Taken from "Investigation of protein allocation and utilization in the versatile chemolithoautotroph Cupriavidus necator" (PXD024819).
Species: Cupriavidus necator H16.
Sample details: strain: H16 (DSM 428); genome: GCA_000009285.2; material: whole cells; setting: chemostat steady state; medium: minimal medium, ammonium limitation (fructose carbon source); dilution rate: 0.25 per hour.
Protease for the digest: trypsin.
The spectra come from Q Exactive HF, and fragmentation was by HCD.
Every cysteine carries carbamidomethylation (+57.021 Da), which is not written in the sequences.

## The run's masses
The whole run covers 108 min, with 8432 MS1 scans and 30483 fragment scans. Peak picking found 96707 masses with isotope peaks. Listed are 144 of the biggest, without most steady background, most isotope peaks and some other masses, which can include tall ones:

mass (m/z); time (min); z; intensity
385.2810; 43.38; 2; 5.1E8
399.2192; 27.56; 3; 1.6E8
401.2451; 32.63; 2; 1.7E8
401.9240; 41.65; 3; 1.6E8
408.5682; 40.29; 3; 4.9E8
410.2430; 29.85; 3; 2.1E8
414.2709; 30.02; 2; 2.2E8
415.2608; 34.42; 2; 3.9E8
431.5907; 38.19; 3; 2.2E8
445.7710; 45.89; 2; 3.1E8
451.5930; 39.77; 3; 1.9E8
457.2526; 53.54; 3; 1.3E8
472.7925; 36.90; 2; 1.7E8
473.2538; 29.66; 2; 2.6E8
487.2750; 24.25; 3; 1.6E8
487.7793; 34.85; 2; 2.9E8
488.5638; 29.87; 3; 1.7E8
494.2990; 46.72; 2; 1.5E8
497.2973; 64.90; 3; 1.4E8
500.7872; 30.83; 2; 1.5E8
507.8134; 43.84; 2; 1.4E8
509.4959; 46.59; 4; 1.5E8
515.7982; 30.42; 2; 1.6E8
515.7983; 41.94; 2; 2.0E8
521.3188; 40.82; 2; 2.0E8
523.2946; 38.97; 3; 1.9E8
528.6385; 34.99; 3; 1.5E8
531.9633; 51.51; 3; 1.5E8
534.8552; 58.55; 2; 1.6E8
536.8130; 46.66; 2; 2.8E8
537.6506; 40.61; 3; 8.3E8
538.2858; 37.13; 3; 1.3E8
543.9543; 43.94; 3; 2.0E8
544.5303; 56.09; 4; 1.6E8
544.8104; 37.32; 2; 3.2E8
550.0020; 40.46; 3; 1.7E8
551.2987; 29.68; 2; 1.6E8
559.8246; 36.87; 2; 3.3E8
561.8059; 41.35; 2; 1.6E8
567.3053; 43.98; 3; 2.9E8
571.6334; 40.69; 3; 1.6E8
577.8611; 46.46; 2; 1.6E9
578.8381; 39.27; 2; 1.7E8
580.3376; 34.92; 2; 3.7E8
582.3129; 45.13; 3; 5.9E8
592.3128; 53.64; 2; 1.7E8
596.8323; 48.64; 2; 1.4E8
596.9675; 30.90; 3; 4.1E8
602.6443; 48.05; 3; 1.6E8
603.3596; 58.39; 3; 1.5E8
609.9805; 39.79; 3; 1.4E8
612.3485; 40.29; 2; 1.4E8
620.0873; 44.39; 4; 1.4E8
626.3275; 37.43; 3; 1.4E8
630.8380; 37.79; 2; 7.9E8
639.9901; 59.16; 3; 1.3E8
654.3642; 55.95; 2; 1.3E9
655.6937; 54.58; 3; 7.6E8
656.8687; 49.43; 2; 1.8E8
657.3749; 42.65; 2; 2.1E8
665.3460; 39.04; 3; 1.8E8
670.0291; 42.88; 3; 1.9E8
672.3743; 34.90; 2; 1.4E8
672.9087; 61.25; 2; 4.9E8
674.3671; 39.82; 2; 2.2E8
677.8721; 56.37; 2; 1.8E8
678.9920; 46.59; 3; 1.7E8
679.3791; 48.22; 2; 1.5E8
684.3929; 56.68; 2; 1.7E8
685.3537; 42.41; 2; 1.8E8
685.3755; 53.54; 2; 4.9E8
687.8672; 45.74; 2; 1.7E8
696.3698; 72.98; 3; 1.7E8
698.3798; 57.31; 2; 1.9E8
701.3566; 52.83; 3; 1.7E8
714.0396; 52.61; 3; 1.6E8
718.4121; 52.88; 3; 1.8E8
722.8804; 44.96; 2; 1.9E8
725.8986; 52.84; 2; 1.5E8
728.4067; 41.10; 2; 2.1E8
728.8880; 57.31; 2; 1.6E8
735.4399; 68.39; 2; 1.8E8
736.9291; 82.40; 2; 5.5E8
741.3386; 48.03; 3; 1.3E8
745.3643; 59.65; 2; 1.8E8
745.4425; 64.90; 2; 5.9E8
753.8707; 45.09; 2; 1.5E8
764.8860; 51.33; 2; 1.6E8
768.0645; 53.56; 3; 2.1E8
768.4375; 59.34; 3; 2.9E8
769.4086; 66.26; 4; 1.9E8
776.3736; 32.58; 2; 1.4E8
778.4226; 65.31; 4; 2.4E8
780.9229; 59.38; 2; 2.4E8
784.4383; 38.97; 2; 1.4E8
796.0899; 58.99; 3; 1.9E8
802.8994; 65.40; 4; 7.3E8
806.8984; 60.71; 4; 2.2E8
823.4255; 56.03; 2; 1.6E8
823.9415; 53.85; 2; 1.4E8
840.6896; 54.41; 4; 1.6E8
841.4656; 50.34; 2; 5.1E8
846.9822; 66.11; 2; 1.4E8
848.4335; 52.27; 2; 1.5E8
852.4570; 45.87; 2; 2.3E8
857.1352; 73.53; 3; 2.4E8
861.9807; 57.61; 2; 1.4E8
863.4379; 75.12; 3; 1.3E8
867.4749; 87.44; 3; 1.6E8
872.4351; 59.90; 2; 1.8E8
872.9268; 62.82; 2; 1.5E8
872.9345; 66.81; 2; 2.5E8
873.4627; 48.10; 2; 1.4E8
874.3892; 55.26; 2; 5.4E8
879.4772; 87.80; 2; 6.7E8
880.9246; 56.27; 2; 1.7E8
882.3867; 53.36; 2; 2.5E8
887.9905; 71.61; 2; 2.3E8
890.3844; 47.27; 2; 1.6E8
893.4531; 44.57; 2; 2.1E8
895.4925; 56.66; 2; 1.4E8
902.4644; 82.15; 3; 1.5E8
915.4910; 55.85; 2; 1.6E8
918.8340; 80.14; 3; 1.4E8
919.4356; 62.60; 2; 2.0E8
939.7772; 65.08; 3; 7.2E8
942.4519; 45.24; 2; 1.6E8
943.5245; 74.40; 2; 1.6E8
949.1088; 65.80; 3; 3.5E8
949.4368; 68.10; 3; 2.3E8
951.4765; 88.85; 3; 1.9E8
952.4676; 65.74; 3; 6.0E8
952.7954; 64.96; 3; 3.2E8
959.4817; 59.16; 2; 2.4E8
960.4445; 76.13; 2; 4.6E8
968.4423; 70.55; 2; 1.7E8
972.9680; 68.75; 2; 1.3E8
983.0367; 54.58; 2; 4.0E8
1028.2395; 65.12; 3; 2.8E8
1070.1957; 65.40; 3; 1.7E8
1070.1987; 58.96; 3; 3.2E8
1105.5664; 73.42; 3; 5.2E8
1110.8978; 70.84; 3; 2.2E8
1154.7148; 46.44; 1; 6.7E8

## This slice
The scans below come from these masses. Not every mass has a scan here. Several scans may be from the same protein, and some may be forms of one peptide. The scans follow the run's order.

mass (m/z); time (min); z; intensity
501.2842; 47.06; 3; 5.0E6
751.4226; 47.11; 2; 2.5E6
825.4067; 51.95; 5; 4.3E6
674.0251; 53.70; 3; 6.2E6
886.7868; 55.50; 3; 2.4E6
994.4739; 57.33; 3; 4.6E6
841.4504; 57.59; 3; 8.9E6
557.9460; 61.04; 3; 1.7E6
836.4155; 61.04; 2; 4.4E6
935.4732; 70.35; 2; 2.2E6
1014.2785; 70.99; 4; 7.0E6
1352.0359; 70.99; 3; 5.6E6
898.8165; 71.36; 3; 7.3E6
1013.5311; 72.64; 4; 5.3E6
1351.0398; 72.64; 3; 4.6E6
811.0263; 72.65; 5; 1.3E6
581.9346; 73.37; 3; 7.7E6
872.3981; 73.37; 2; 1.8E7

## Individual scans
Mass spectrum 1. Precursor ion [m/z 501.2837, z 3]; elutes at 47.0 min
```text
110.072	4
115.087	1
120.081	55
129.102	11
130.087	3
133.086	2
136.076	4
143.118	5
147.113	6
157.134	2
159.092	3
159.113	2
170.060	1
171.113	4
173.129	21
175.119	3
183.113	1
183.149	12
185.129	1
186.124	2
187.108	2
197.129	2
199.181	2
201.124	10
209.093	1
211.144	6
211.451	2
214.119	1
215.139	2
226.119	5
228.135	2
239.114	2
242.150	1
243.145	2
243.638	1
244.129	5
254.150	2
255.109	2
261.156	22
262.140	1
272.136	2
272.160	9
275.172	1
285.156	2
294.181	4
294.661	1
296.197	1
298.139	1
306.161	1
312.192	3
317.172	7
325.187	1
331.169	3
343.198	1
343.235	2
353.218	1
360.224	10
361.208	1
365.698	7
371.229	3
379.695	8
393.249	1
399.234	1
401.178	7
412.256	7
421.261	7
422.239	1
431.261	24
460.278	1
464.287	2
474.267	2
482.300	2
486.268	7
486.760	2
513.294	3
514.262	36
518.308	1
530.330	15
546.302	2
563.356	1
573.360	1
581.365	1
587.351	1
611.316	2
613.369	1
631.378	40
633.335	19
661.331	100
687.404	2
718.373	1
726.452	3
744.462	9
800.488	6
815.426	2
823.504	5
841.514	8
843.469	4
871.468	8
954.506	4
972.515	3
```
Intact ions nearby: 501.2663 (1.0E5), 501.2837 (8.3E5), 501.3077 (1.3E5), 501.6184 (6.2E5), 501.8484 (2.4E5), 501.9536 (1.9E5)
Leading candidate: DRELFPLTVAVNK (0.99)
Protein: D-aminoacylase (H16_B1209, Q0K1X5)
Ions assigned:
- immonium F, 120.081
- y1-H2O+, 129.102
- y1-NH3+, 130.087
- int VA-CO, 143.118
- y1+, 147.113
- int VA, 171.113
- int PL-CO, 183.149
- int VN-CO, 186.124
- int LT-H2O, 197.129
- int PL, 211.144
- int VN, 214.119
- int LT, 215.139
- y2-H2O+, 243.145
- y2-NH3+, 244.129
- int TVA-H2O, 254.150
- b2-NH3+, 255.109
- y2+, 261.156
- b2+, 272.136
- int TVA, 272.160
- int AVN, 285.156
- int PLT-H2O, 294.181
- int PLT, 312.192
- b5++, 331.169
- y3-NH3+, 343.198
- y3+, 360.224
- int TVAV, 371.229
- b6++, 379.695
- int REL, 399.234
- b3+, 401.178
- y8-H2O++, 412.256
- y8++, 421.261
- y4+, 431.261
- int PLTVA, 482.300
- a4+, 486.268
- b8++, 486.760
- b4+, 514.262
- y5+, 530.330
- int RELF, 546.302
- int PLTVAV, 581.365
- y6-H2O+, 613.369
- y6+, 631.378
- a5+, 633.335
- b5+, 661.331
- y7-H2O+, 726.452
- y7+, 744.462
- y8-H2O+, 823.504
- y8+, 841.514
- a7+, 843.469
- b7+, 871.468
- b8-H2O+, 954.506
- b8+, 972.515
Another precursor seems to contribute: SILNIVVDK [z=2] - b2+ 201.124, y2+ 262.140, y3+ 361.208, y4+ 460.278, y5+ 573.360, y6+ 687.404, y7+ 800.488

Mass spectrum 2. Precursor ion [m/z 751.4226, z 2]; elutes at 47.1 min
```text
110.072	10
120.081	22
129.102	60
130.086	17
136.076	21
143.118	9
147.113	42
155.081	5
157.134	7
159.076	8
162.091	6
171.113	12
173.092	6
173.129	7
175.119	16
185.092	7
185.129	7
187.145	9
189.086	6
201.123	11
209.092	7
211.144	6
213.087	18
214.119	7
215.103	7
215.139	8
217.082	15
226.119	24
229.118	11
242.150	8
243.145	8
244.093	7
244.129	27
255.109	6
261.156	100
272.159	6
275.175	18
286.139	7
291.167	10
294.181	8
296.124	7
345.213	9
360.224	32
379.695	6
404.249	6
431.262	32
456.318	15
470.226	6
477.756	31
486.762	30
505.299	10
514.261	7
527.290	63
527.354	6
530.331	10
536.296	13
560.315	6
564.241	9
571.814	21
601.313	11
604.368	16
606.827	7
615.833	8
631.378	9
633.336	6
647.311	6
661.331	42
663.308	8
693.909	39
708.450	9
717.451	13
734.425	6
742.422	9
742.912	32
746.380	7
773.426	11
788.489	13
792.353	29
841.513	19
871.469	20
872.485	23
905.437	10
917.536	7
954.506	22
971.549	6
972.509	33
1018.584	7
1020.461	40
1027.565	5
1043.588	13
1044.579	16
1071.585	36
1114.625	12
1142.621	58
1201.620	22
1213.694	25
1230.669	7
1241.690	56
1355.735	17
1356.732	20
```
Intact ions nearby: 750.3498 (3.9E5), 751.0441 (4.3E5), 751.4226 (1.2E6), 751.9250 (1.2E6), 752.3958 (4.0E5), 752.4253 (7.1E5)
The same neutral mass as scan 1, in a different charge state and at about the same time. The peaks in common include scan 1's b8++, y1+, y2+, y3+, y4+, y5+, y6+ and y8+.
Leading candidate: DRELFPLTVAVNK (0.99)
Protein: D-aminoacylase (H16_B1209, Q0K1X5)
Ions assigned:
- immonium F, 120.081
- y1-H2O+, 129.102
- y1-NH3+, 130.086
- int VA-CO, 143.118
- y1+, 147.113
- int VA, 171.113
- int TV-CO, 173.129
- int LT-CO, 187.145
- int TV, 201.123
- int PL, 211.144
- int VN, 214.119
- int LT, 215.139
- y2-H2O+, 243.145
- y2-NH3+, 244.129
- b2-NH3+, 255.109
- y2+, 261.156
- int TVA, 272.159
- y3+, 360.224
- b6++, 379.695
- y4+, 431.262
- b8-H2O++, 477.756
- b8++, 486.762
- b4+, 514.261
- b9-H2O++, 527.290
- y5+, 530.331
- b9++, 536.296
- b10++, 571.814
- y6+, 631.378
- a5+, 633.336
- b5+, 661.331
- y12++, 693.909
- prec-H2O++, 742.422
- prec-NH3++, 742.912
- y8+, 841.513
- b7+, 871.469
- b8-H2O+, 954.506
- y9-NH3+, 971.549
- b8+, 972.509
- a9+, 1043.588
- b9+, 1071.585
- a10+, 1114.625
- b10+, 1142.621
- y11-NH3+, 1213.694
- b11+, 1241.690
- b12+, 1355.735
- b12+ M+1, 1356.732

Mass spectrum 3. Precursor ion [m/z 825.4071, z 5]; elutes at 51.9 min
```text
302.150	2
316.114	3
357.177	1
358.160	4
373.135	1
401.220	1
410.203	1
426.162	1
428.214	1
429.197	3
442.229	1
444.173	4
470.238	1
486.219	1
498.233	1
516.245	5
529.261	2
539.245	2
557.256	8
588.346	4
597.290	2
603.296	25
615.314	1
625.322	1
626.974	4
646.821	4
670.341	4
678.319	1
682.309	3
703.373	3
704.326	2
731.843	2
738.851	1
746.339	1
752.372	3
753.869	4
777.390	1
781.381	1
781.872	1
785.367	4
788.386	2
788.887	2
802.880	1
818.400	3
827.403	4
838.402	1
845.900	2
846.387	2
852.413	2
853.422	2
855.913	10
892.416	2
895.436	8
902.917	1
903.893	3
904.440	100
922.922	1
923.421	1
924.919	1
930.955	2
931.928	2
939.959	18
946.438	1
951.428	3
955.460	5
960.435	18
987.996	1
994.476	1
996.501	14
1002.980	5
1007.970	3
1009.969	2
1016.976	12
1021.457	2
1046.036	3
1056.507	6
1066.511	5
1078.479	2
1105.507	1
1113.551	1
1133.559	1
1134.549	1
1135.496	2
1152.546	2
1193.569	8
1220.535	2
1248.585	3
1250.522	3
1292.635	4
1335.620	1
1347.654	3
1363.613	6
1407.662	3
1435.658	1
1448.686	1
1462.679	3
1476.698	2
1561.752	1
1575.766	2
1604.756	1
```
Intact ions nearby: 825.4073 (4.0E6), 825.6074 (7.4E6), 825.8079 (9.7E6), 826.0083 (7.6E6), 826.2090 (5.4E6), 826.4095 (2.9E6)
Leading candidate: IDEAGAIDPDAASHVVEGDGLVLAPGFVDVHTHDDTNVVR (0.99)
Protein: D-aminoacylase (H16_B1209, Q0K1X5)
Ions assigned:
- int PGF, 302.150
- int DEA, 316.114
- int GAID, 357.177
- b3+, 358.160
- int DEAG, 373.135
- int PGFV, 401.220
- b4+, 429.197
- b5+, 486.219
- int PGFVD, 516.245
- a6+, 529.261
- b6-H2O+, 539.245
- b6+, 557.256
- y5+, 588.346
- y10++, 597.290
- y16+++, 603.296
- int PGFVDV, 615.314
- y17+++, 626.974
- y11++, 646.821
- b7+, 670.341
- b14++, 682.309
- y6+, 703.373
- b15++, 731.843
- y13++, 753.869
- b16++, 781.381
- b8+, 785.367
- y7+, 818.400
- y14++, 827.403
- b17++, 845.900
- y15++, 855.913
- y16-H2O++, 895.436
- y16++, 904.440
- b19-H2O++, 922.922
- b19-H2O++ M+1, 923.421
- y17-H2O++, 930.955
- b19++, 931.928
- y17++, 939.959
- b20-H2O++, 951.428
- y8+, 955.460
- b20++, 960.435
- y18-NH3++, 987.996
- y18++, 996.501
- b21-H2O++, 1007.970
- b21++, 1016.976
- y19++, 1046.036
- y9+, 1056.507
- b22++, 1066.511
- y32+++, 1113.551
- y10+, 1193.569
- y11+, 1292.635
- a14+, 1335.620
- b14+, 1363.613
- y12+, 1407.662
- b15+, 1462.679
- b16+, 1561.752
- b32-H2O++, 1575.766

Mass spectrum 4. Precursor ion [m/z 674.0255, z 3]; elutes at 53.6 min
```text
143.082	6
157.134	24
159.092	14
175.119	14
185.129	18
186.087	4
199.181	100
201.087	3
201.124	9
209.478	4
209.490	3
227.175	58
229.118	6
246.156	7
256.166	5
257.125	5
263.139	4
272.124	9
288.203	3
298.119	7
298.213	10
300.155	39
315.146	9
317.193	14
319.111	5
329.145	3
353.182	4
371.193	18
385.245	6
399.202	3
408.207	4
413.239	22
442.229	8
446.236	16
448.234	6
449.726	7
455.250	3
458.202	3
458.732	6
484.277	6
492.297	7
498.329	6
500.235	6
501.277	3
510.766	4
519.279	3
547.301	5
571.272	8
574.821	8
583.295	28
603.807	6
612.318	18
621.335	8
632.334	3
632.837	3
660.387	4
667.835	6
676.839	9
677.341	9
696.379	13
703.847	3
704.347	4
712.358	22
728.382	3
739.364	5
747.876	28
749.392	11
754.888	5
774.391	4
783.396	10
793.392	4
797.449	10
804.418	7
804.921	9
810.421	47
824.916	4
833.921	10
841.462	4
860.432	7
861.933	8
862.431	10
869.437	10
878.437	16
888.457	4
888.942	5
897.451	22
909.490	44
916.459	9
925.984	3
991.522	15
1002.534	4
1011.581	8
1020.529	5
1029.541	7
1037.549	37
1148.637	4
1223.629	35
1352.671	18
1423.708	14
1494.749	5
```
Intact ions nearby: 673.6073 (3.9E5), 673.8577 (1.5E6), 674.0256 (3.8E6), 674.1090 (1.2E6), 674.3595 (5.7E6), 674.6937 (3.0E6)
Leading candidate: LLADIAAEWQVNLHEAAR (0.99)
Protein: D-aminoacylase (H16_B1209, Q0K1X5)
Ions assigned:
- int AA, 143.082
- int LA-CO, 157.134
- immonium W, 159.092
- y1+, 175.119
- int LA, 185.129
- a2+, 199.181
- int AE, 201.087
- int DI-CO, 201.124
- b2+, 227.175
- int DI, 229.118
- y2+, 246.156
- int IAA, 256.166
- int AAE, 272.124
- b3+, 298.213
- int LAD, 300.155
- int WQ, 315.146
- y3+, 317.193
- int ADIA, 371.193
- a4+, 385.245
- b4+, 413.239
- y4+, 446.236
- y8++, 455.250
- int AAEW, 458.202
- y9-NH3++, 510.766
- y9++, 519.279
- y5+, 583.295
- y10-NH3++, 603.807
- y10++, 612.318
- y11-H2O++, 667.835
- y11++, 676.839
- y11++ M+1, 677.341
- y6+, 696.379
- y12-NH3++, 703.847
- y12-NH3++ M+1, 704.347
- y12++, 712.358
- y13-NH3++, 739.364
- y13++, 747.876
- y7-NH3+, 793.392
- y14++, 804.418
- y14++ M+1, 804.921
- y7+, 810.421
- y15++, 861.933
- y15++ M+1, 862.431
- y16-NH3++, 888.942
- y16++, 897.451
- y8+, 909.490
- y9-NH3+, 1020.529
- y9+, 1037.549
- y10+, 1223.629
- y11+, 1352.671
- y12+, 1423.708
- y13+, 1494.749

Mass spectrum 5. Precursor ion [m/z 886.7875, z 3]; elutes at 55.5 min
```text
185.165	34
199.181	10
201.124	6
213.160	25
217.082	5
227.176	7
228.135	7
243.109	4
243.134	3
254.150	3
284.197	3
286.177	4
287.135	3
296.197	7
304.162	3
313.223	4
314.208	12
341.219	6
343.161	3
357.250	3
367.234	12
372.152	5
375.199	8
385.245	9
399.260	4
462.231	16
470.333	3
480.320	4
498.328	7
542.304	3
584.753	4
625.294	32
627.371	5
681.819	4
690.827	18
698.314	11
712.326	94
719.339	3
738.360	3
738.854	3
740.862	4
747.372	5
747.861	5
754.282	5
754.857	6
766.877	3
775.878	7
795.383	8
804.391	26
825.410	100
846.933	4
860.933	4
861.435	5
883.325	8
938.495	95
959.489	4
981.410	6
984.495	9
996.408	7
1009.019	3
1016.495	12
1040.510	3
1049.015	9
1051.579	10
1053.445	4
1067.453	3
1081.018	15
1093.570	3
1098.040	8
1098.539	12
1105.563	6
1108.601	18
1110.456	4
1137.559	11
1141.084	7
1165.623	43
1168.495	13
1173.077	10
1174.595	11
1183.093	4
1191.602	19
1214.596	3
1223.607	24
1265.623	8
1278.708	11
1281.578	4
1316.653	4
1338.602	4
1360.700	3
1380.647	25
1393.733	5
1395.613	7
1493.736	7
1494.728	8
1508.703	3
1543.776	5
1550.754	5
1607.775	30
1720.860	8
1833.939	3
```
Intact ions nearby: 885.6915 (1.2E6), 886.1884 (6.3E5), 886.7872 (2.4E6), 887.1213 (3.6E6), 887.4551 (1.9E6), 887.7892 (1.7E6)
Leading candidate: LVTALEGM(ox)RDYDLGGILISYSAER (0.99)
Protein: ABC transporter permease (H16_B0061, Q0K557)
Ions assigned:
- a2+, 185.165
- int IL-CO, 199.181
- int VT, 201.124
- b2+, 213.160
- int IL, 227.176
- int LGG, 228.135
- int LE, 243.134
- int GIL, 284.197
- int TAL, 286.177
- y2-NH3+, 287.135
- b3-H2O+, 296.197
- y2+, 304.162
- b3+, 314.208
- int LGGI, 341.219
- int DLGG, 343.161
- a4+, 357.250
- b4-H2O+, 367.234
- y3+, 375.199
- b4+, 385.245
- y4+, 462.231
- a5+, 470.333
- b5-H2O+, 480.320
- b5+, 498.328
- y5+, 625.294
- b6+, 627.371
- b12-H2O++, 681.819
- b12++, 690.827
- y6+, 712.326
- b13-H2O++, 738.360
- b13-NH3++, 738.854
- b13++, 747.372
- b14-H2O++, 766.877
- b14++, 775.878
- b15-H2O++, 795.383
- b15++, 804.391
- y7+, 825.410
- b16++, 860.933
- b16++ M+1, 861.435
- y8+, 938.495
- y18-CH4SO++, 984.495
- b19-NH3++, 1009.019
- y18++, 1016.495
- y19-CH4SO++, 1049.015
- y9+, 1051.579
- y19++, 1081.018
- y20-CH4SO++, 1105.563
- y10+, 1108.601
- y20++, 1137.559
- y21-CH4SO++, 1141.084
- y11+, 1165.623
- y21++, 1173.077
- y22-CH4SO++, 1191.602
- y22-H2O++, 1214.596
- y22++, 1223.607
- b11+, 1265.623
- y12+, 1278.708
- b12-CH4SO+, 1316.653
- b12+, 1380.647
- y13+, 1393.733
- b13+, 1493.736
- b13+ M+1, 1494.728
- b15-CH4SO+, 1543.776
- b14+, 1550.754
- b15+, 1607.775
- b16+, 1720.860
- b17+, 1833.939

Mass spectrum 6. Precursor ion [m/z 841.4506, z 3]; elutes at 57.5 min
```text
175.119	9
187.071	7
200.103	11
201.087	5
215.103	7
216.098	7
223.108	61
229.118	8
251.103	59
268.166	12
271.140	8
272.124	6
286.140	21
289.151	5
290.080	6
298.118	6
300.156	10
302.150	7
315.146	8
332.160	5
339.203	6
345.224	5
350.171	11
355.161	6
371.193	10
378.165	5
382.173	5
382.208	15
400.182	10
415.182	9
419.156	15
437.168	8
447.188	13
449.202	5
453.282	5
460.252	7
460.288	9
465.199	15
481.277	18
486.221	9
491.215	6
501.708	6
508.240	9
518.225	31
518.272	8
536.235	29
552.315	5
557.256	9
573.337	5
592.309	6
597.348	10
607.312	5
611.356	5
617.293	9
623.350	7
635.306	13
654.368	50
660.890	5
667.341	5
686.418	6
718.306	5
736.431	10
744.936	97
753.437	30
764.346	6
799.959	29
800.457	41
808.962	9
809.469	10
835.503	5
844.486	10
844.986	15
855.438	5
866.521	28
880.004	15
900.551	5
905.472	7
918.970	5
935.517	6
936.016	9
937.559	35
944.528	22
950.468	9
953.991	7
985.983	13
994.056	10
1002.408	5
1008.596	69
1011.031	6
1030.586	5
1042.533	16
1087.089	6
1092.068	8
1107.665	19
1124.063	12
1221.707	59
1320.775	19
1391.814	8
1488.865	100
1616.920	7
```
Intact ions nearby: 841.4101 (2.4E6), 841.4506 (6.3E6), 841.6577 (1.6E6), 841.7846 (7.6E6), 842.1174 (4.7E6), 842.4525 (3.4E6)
Leading candidate: SYVDAVEAAQPAVNVAALVGHTALR (0.99)
Protein: D-aminoacylase (H16_B1209, Q0K1X5)
Ions assigned:
- y1+, 175.119
- int DA, 187.071
- int AQ, 200.103
- int EA, 201.087
- int VD, 215.103
- a2+, 223.108
- int VE, 229.118
- b2+, 251.103
- int PAV, 268.166
- int AAQ, 271.140
- int EAA, 272.124
- int VDA, 286.140
- int AVE, 300.156
- b3-H2O+, 332.160
- b3+, 350.171
- int AVEA, 371.193
- int YVD, 378.165
- int PAVN, 382.208
- int EAAQ, 400.182
- int DAVE, 415.182
- b4-H2O+, 447.188
- int YVDA, 449.202
- y4+, 460.288
- b4+, 465.199
- int PAVNV, 481.277
- a5+, 508.240
- b5-H2O+, 518.225
- b5+, 536.235
- int PAVNVA, 552.315
- y5+, 597.348
- a6+, 607.312
- y12++, 611.356
- b6-H2O+, 617.293
- b6+, 635.306
- y6+, 654.368
- y13++, 660.890
- y15++, 744.936
- y7+, 753.437
- b7+, 764.346
- y16-H2O++, 799.959
- y16-NH3++, 800.457
- y16++, 808.962
- y16++ M+1, 809.469
- y17++, 844.486
- y17++ M+1, 844.986
- y8+, 866.521
- y18++, 880.004
- y19-H2O++, 935.517
- y19-NH3++, 936.016
- y9+, 937.559
- y19++, 944.528
- y20++, 994.056
- y10+, 1008.596
- y22++, 1087.089
- y11+, 1107.665
- y12+, 1221.707
- y13+, 1320.775
- y14+, 1391.814
- y15+, 1488.865
- y16+, 1616.920

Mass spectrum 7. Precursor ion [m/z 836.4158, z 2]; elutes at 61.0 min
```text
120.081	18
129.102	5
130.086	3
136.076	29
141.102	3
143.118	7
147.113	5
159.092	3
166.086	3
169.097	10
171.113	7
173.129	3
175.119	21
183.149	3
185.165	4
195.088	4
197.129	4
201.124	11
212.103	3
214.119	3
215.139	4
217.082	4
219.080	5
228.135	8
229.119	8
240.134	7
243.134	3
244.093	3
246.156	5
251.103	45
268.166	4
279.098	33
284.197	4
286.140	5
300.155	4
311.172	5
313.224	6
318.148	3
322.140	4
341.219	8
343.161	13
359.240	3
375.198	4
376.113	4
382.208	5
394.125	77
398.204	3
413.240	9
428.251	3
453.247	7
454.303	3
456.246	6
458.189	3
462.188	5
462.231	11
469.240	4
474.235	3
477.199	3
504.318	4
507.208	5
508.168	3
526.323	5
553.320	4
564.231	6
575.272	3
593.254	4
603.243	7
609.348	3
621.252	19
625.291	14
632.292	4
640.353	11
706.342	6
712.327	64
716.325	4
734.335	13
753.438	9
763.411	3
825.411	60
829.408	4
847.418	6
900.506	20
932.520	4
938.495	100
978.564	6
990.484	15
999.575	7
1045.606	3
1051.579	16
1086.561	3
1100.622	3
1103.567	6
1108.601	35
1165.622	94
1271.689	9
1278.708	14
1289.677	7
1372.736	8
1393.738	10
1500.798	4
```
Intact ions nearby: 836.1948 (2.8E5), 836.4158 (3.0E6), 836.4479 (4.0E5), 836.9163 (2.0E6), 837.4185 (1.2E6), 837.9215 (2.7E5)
Compared with scan 5, this peptide measures about 986.52 Da lighter. Recurring here: scan 5's y6+, y7+, y8+, y9+, y10+, y11+, y12+ and y13+. Moved by the same mass: scan 5's b11+ to 279.098 (b2+ here), b12+ to 394.125 (b3+ here), b13+ to 507.208 (b4+ here), b14+ to 564.231 (b5+ here), b15+ to 621.252 (b6+ here).
Leading candidate: DYDLGGILISYSAER (0.99)
Protein: ABC transporter permease (H16_B0061, Q0K557)
Ions assigned:
- immonium Y, 136.076
- int IS-CO, 173.129
- y1+, 175.119
- int IS, 201.124
- int LGG, 228.135
- int DL, 229.119
- a2+, 251.103
- b2+, 279.098
- int DLG, 286.140
- int YSA, 322.140
- int LGGI, 341.219
- int DLGG, 343.161
- y3+, 375.198
- b3-H2O+, 376.113
- b3+, 394.125
- y4+, 462.231
- b4+, 507.208
- b5+, 564.231
- a6+, 593.254
- b6-H2O+, 603.243
- b6+, 621.252
- y5+, 625.291
- a7+, 706.342
- y6+, 712.327
- b7-H2O+, 716.325
- b7+, 734.335
- y7+, 825.411
- b8-H2O+, 829.408
- b8+, 847.418
- y8+, 938.495
- y9+, 1051.579
- y10+, 1108.601
- y11+, 1165.622
- y12+, 1278.708
- y13+, 1393.738
Another precursor seems to contribute: LGIELPAVNAPAAAYVM(ox)AAQTGNTVFLSGHIAR [z=4] - b2+ 171.113, y2+ 246.156, b3+ 284.197, y3+ 359.240, b4+ 413.240, b5+ 526.323, y5+ 553.320, y6+ 640.353, y7+ 753.438, y8+ 900.506, b10+ 978.564, y9+ 999.575, y10+ 1100.622, y12+ 1271.689, y13+ 1372.736, y14+ 1500.798

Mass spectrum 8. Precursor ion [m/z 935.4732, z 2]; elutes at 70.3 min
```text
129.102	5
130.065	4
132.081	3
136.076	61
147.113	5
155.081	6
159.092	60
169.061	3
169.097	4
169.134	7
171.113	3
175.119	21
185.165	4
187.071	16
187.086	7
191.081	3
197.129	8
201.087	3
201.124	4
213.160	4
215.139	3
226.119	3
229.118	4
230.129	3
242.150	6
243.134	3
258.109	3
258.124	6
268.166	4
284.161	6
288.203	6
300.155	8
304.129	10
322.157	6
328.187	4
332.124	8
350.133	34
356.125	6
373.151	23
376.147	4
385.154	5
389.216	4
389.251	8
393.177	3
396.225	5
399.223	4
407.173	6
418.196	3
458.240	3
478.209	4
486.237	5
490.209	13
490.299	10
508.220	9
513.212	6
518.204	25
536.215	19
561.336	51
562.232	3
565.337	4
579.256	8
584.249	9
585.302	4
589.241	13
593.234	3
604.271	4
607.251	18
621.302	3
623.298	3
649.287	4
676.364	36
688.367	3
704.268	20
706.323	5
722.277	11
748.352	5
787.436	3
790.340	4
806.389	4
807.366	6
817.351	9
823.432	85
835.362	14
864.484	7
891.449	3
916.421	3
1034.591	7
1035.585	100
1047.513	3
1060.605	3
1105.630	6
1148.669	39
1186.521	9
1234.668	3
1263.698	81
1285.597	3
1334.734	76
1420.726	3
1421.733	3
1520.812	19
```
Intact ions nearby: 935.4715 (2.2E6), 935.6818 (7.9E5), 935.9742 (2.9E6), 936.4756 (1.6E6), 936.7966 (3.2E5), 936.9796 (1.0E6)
Leading candidate: EGYWADLVLFDATTIR (0.99)
Protein: D-aminoacylase (H16_B1209, Q0K1X5)
Ions assigned:
- immonium Y, 136.076
- immonium W, 159.092
- b2-H2O+, 169.061
- y1+, 175.119
- int LV-CO, 185.165
- b2+, 187.071
- int TI-H2O, 197.129
- int DL-CO, 201.124
- int LV, 213.160
- int TI, 215.139
- int DL, 229.118
- int WA-CO, 230.129
- int WA, 258.124
- y2+, 288.203
- int ADL, 300.155
- int DLV, 328.187
- b3-H2O+, 332.124
- b3+, 350.133
- int WAD, 373.151
- y3+, 389.251
- int ADLV, 399.223
- int GYW, 407.173
- int GYWA, 478.209
- int WADL, 486.237
- y4+, 490.299
- a4+, 508.220
- b4-H2O+, 518.204
- b4+, 536.215
- y5+, 561.336
- a5+, 579.256
- b5-H2O+, 589.241
- b5+, 607.251
- y6+, 676.364
- b6-H2O+, 704.268
- b6+, 722.277
- a7+, 807.366
- b7-H2O+, 817.351
- y7+, 823.432
- b7+, 835.362
- b8-H2O+, 916.421
- y9+, 1035.585
- b9+, 1047.513
- y10+, 1148.669
- y11+, 1263.698
- y12+, 1334.734
- y13+, 1520.812

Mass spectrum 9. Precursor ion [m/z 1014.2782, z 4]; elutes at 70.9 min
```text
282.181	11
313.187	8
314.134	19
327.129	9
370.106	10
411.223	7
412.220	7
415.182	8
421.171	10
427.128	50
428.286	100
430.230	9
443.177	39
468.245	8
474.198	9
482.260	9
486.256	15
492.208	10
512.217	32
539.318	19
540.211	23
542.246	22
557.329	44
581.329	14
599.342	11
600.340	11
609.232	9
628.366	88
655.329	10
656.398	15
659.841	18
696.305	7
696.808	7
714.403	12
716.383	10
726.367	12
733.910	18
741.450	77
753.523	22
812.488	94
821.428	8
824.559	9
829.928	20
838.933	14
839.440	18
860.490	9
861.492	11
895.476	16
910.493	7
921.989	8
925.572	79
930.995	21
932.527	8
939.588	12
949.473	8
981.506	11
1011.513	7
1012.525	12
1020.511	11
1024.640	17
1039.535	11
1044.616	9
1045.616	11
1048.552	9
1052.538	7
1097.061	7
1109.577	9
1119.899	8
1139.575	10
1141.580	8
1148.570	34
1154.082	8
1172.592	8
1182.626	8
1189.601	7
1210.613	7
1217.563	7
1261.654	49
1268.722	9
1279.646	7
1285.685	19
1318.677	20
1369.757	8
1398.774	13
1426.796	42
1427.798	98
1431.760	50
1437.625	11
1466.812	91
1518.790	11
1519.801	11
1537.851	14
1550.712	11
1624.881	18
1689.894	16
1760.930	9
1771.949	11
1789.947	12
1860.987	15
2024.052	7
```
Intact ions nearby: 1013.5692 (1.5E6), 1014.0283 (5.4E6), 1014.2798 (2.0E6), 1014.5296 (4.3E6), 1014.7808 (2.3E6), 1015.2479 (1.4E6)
Leading candidate: AQLEEALQHGALGLSTGLAYAN(deam)AFSAPTDEVLALAEPLAK via the M+2 peak (0.85)
Protein: D-aminoacylase (H16_B1209, Q0K1X5)
Ions assigned:
- int PLA, 282.181
- b3+, 313.187
- int PTD, 314.134
- int LAEP, 411.223
- int AYAN(deam), 421.171
- y4+, 428.286
- int PTDE, 443.177
- y5-H2O+, 539.318
- int PTDEV, 542.246
- y5+, 557.329
- y6+, 628.366
- int PTDEVL, 655.329
- b13++, 659.841
- b14++, 716.383
- y14++, 733.910
- y7+, 741.450
- y8+, 812.488
- b17-H2O++, 829.928
- b17++, 838.933
- b17++ M+1, 839.440
- b18++, 895.476
- y18++, 921.989
- y9+, 925.572
- b19++, 930.995
- b20++, 1012.525
- b9+, 1020.511
- y10+, 1024.640
- b21-NH3++, 1039.535
- b11+, 1148.570
- b12+, 1261.654
- b13+, 1318.677
- y13+, 1369.757
- b14+, 1431.760
- y14+, 1466.812
- b15+, 1518.790
- b15+ M+1, 1519.801
- y15+, 1537.851
- y16+, 1624.881
- y17+, 1771.949
- b18+, 1789.947
- b19+, 1860.987
- b20+, 2024.052

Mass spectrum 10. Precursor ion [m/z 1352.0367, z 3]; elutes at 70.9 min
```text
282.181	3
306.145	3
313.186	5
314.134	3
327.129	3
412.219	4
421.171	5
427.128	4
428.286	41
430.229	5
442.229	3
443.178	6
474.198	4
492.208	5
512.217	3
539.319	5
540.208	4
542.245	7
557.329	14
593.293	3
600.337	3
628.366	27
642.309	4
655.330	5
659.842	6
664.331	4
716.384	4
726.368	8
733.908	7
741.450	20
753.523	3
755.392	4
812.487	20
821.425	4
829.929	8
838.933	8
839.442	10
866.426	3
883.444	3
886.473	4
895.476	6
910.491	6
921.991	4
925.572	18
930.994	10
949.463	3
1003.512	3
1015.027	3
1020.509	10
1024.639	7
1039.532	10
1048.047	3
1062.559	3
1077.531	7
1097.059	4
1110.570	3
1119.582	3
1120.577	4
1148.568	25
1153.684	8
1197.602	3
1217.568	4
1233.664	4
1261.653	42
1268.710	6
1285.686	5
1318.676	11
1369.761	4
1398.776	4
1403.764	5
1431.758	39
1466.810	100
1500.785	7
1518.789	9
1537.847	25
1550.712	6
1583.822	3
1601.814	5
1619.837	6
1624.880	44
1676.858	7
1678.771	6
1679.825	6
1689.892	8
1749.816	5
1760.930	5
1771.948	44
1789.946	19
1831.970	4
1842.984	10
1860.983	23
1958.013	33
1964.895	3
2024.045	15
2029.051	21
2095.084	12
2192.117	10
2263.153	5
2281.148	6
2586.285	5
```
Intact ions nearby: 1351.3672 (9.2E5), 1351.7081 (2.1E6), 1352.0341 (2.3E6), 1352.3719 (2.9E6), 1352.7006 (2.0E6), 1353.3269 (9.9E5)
Leading candidate: AQLEEALQHGALGLSTGLAYAN(deam)AFSAPTDEVLALAEPLAK via the M+2 peak (0.90)
Protein: D-aminoacylase (H16_B1209, Q0K1X5)
Ions assigned:
- int PLA, 282.181
- int AYA, 306.145
- b3+, 313.186
- int PTD, 314.134
- int AYAN(deam), 421.171
- y4+, 428.286
- b4+, 442.229
- int PTDE, 443.178
- y5-H2O+, 539.319
- int PTDEV, 542.245
- y5+, 557.329
- y6+, 628.366
- b6+, 642.309
- int PTDEVL, 655.330
- b13++, 659.842
- b14++, 716.384
- y14++, 733.908
- y7+, 741.450
- b7+, 755.392
- y8+, 812.487
- b17-H2O++, 829.929
- b17++, 838.933
- b8-NH3+, 866.426
- b8+, 883.444
- y17++, 886.473
- b18++, 895.476
- y18++, 921.991
- y9+, 925.572
- b19++, 930.994
- b20-H2O++, 1003.512
- y20++, 1015.027
- b9+, 1020.509
- y10+, 1024.639
- b21-NH3++, 1039.532
- b21++, 1048.047
- b10+, 1077.531
- a11+, 1120.577
- b11+, 1148.568
- y11+, 1153.684
- a12+, 1233.664
- b12+, 1261.653
- y12+, 1268.710
- b13+, 1318.676
- y13+, 1369.761
- a14+, 1403.764
- b14+, 1431.758
- y14+, 1466.810
- b15-H2O+, 1500.785
- b15+, 1518.789
- y15+, 1537.847
- b16-H2O+, 1601.814
- b16+, 1619.837
- y16+, 1624.880
- b17+, 1676.858
- y17+, 1771.948
- b18+, 1789.946
- y18+, 1842.984
- b19+, 1860.983
- y19+, 1958.013
- b20+, 2024.045
- y20+, 2029.051
- b21+, 2095.084
- y21+, 2192.117
- y22+, 2263.153
- b23+, 2281.148
- b26+, 2586.285

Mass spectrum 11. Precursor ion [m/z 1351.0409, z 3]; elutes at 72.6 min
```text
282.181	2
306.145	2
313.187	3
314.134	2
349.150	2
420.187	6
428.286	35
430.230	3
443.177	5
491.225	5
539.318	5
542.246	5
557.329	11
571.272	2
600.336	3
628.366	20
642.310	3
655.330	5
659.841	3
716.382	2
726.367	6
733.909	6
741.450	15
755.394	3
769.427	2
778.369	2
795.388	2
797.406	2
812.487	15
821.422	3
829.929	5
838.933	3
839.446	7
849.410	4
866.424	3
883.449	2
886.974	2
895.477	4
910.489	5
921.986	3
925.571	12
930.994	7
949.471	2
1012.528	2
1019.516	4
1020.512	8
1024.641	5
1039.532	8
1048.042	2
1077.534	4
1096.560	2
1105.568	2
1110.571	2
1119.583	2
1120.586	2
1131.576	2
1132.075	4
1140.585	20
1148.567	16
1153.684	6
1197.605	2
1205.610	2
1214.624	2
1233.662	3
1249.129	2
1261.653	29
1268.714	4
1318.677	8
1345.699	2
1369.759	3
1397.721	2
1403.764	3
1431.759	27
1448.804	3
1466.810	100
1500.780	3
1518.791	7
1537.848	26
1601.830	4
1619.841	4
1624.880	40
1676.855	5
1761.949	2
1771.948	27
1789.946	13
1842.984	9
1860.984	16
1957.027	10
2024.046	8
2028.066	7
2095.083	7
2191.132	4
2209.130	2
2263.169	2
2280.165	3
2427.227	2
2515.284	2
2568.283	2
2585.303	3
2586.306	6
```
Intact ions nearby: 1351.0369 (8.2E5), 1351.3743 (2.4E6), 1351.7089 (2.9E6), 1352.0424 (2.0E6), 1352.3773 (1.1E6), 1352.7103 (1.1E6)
Leading candidate: AQLEEALQHGALGLSTGLAYANAFSAPTDEVLALAEPLAK (0.99)
Protein: D-aminoacylase (H16_B1209, Q0K1X5)
Ions assigned:
- int PLA, 282.181
- int AYA, 306.145
- b3+, 313.187
- int PTD, 314.134
- int YAN, 349.150
- int AYAN, 420.187
- y4+, 428.286
- int PTDE, 443.177
- y5-H2O+, 539.318
- int PTDEV, 542.246
- y5+, 557.329
- b5+, 571.272
- y6+, 628.366
- b6+, 642.310
- int PTDEVL, 655.330
- b13++, 659.841
- b14++, 716.382
- y14++, 733.909
- y7+, 741.450
- b7+, 755.394
- y15++, 769.427
- y8+, 812.487
- b17-H2O++, 829.929
- b17++, 838.933
- b8-NH3+, 866.424
- b8+, 883.449
- b18++, 895.477
- y9+, 925.571
- b19++, 930.994
- b20++, 1012.528
- b9+, 1020.512
- y10+, 1024.641
- b21-NH3++, 1039.532
- b21++, 1048.042
- b10+, 1077.534
- b22-NH3++, 1096.560
- y22++, 1131.576
- b23-NH3++, 1132.075
- b23++, 1140.585
- b11+, 1148.567
- y11+, 1153.684
- b24-NH3++, 1205.610
- a12+, 1233.662
- b25-NH3++, 1249.129
- b12+, 1261.653
- y12+, 1268.714
- b13+, 1318.677
- y13+, 1369.759
- a14+, 1403.764
- b14+, 1431.759
- y14-H2O+, 1448.804
- y14+, 1466.810
- b15-H2O+, 1500.780
- b15+, 1518.791
- y15+, 1537.848
- b16-H2O+, 1601.830
- b16+, 1619.841
- y16+, 1624.880
- b17+, 1676.855
- a18+, 1761.949
- y17+, 1771.948
- b18+, 1789.946
- y18+, 1842.984
- b19+, 1860.984
- y19+, 1957.027
- b20+, 2024.046
- y20+, 2028.066
- b21+, 2095.083
- y21+, 2191.132
- b22+, 2209.130
- b23+, 2280.165
- b24+, 2427.227
- b26-NH3+, 2568.283
- b26+, 2585.303
- b26+ M+1, 2586.306

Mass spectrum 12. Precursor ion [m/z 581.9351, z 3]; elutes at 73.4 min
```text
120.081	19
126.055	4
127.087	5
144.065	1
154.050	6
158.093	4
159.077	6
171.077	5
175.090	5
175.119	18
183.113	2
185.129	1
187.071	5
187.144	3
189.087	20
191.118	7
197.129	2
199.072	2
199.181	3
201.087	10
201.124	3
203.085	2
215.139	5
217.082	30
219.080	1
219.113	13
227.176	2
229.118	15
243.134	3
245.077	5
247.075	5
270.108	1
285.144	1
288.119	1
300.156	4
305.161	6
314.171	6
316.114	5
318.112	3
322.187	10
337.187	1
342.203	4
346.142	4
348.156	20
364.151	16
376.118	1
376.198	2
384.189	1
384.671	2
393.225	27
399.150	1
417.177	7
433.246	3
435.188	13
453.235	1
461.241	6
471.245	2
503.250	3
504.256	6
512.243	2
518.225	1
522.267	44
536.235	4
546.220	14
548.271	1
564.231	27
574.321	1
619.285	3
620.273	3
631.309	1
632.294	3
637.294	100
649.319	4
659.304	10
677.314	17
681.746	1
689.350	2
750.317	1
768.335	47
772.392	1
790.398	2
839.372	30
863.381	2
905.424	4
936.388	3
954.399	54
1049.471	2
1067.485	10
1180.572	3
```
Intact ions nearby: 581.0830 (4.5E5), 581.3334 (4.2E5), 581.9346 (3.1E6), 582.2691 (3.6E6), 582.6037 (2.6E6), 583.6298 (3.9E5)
Leading candidate: SEFAEILDAMDEAFR (0.99)
Protein: D-aminoacylase (H16_B1209, Q0K1X5)
Ions assigned:
- immonium F, 120.081
- y1-NH3+, 158.093
- int DA-CO, 159.077
- int AM-CO, 175.090
- y1+, 175.119
- int DA, 187.071
- a2+, 189.087
- int FA-CO, 191.118
- b2-H2O+, 199.072
- int IL-CO, 199.181
- int AE, 201.087
- int LD-CO, 201.124
- int AM, 203.085
- int EI-CO, 215.139
- b2+, 217.082
- int MD-CO, 219.080
- int FA, 219.113
- int IL, 227.176
- int LD, 229.118
- int EI, 243.134
- int DE, 245.077
- int MD, 247.075
- int LDA, 300.156
- y2-NH3+, 305.161
- int AEI, 314.171
- int DEA, 316.114
- int DAM, 318.112
- y2+, 322.187
- int ILD, 342.203
- b3-H2O+, 346.142
- int EFA, 348.156
- b3+, 364.151
- int MDE, 376.118
- y3-NH3+, 376.198
- y6++, 384.671
- y3+, 393.225
- b4-H2O+, 417.177
- b4+, 435.188
- int FAEI, 461.241
- int EILD, 471.245
- y4-H2O+, 504.256
- y4+, 522.267
- a5+, 536.235
- b5-H2O+, 546.220
- b5+, 564.231
- y5-H2O+, 619.285
- y5-NH3+, 620.273
- y5+, 637.294
- a6+, 649.319
- b6-H2O+, 659.304
- b6+, 677.314
- y6-H2O+, 750.317
- y6+, 768.335
- b7-H2O+, 772.392
- b7+, 790.398
- y7+, 839.372
- b8+, 905.424
- y8-H2O+, 936.388
- y8+, 954.399
- y9-H2O+, 1049.471
- y9+, 1067.485
- y10+, 1180.572

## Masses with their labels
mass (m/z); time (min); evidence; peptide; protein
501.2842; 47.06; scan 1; DRELFPLTVAVNK; D-aminoacylase (Q0K1X5)
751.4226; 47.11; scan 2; DRELFPLTVAVNK; D-aminoacylase (Q0K1X5)
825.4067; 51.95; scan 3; IDEAGAIDPDAASHVVEGDGLVLAPGFVDVHTHDDTNVVR; D-aminoacylase (Q0K1X5)
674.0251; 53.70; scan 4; LLADIAAEWQVNLHEAAR; D-aminoacylase (Q0K1X5)
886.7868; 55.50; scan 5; LVTALEGM(ox)RDYDLGGILISYSAER; ABC transporter permease (Q0K557)
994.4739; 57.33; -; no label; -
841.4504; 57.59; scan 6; SYVDAVEAAQPAVNVAALVGHTALR; D-aminoacylase (Q0K1X5)
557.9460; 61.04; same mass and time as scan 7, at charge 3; DYDLGGILISYSAER; ABC transporter permease (Q0K557)
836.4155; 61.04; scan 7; DYDLGGILISYSAER; ABC transporter permease (Q0K557)
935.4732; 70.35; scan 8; EGYWADLVLFDATTIR; D-aminoacylase (Q0K1X5)
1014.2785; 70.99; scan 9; AQLEEALQHGALGLSTGLAYAN(deam)AFSAPTDEVLALAEPLAK via the M+2 peak; D-aminoacylase (Q0K1X5)
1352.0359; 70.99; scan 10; AQLEEALQHGALGLSTGLAYAN(deam)AFSAPTDEVLALAEPLAK via the M+2 peak; D-aminoacylase (Q0K1X5)
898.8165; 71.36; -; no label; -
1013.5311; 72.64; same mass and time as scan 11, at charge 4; AQLEEALQHGALGLSTGLAYANAFSAPTDEVLALAEPLAK; D-aminoacylase (Q0K1X5)
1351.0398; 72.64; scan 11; AQLEEALQHGALGLSTGLAYANAFSAPTDEVLALAEPLAK; D-aminoacylase (Q0K1X5)
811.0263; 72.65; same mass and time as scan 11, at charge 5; AQLEEALQHGALGLSTGLAYANAFSAPTDEVLALAEPLAK; D-aminoacylase (Q0K1X5)
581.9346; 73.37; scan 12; SEFAEILDAMDEAFR; D-aminoacylase (Q0K1X5)
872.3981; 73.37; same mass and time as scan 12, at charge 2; SEFAEILDAMDEAFR; D-aminoacylase (Q0K1X5)

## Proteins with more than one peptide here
- Scans 1, 2, 3, 4, 6, 8, 9, 10, 11 and 12: 7 peptides of D-aminoacylase (H16_B1209, Q0K1X5). These scans cover residues 37-76, 129-153, 174-213, 224-238, 319-336, 393-405 and 424-439 of its 490 residues.
- Scans 5 and 7: 2 peptides of ABC transporter permease (H16_B0061, Q0K557). These scans cover residues 335-358 of its 378 residues.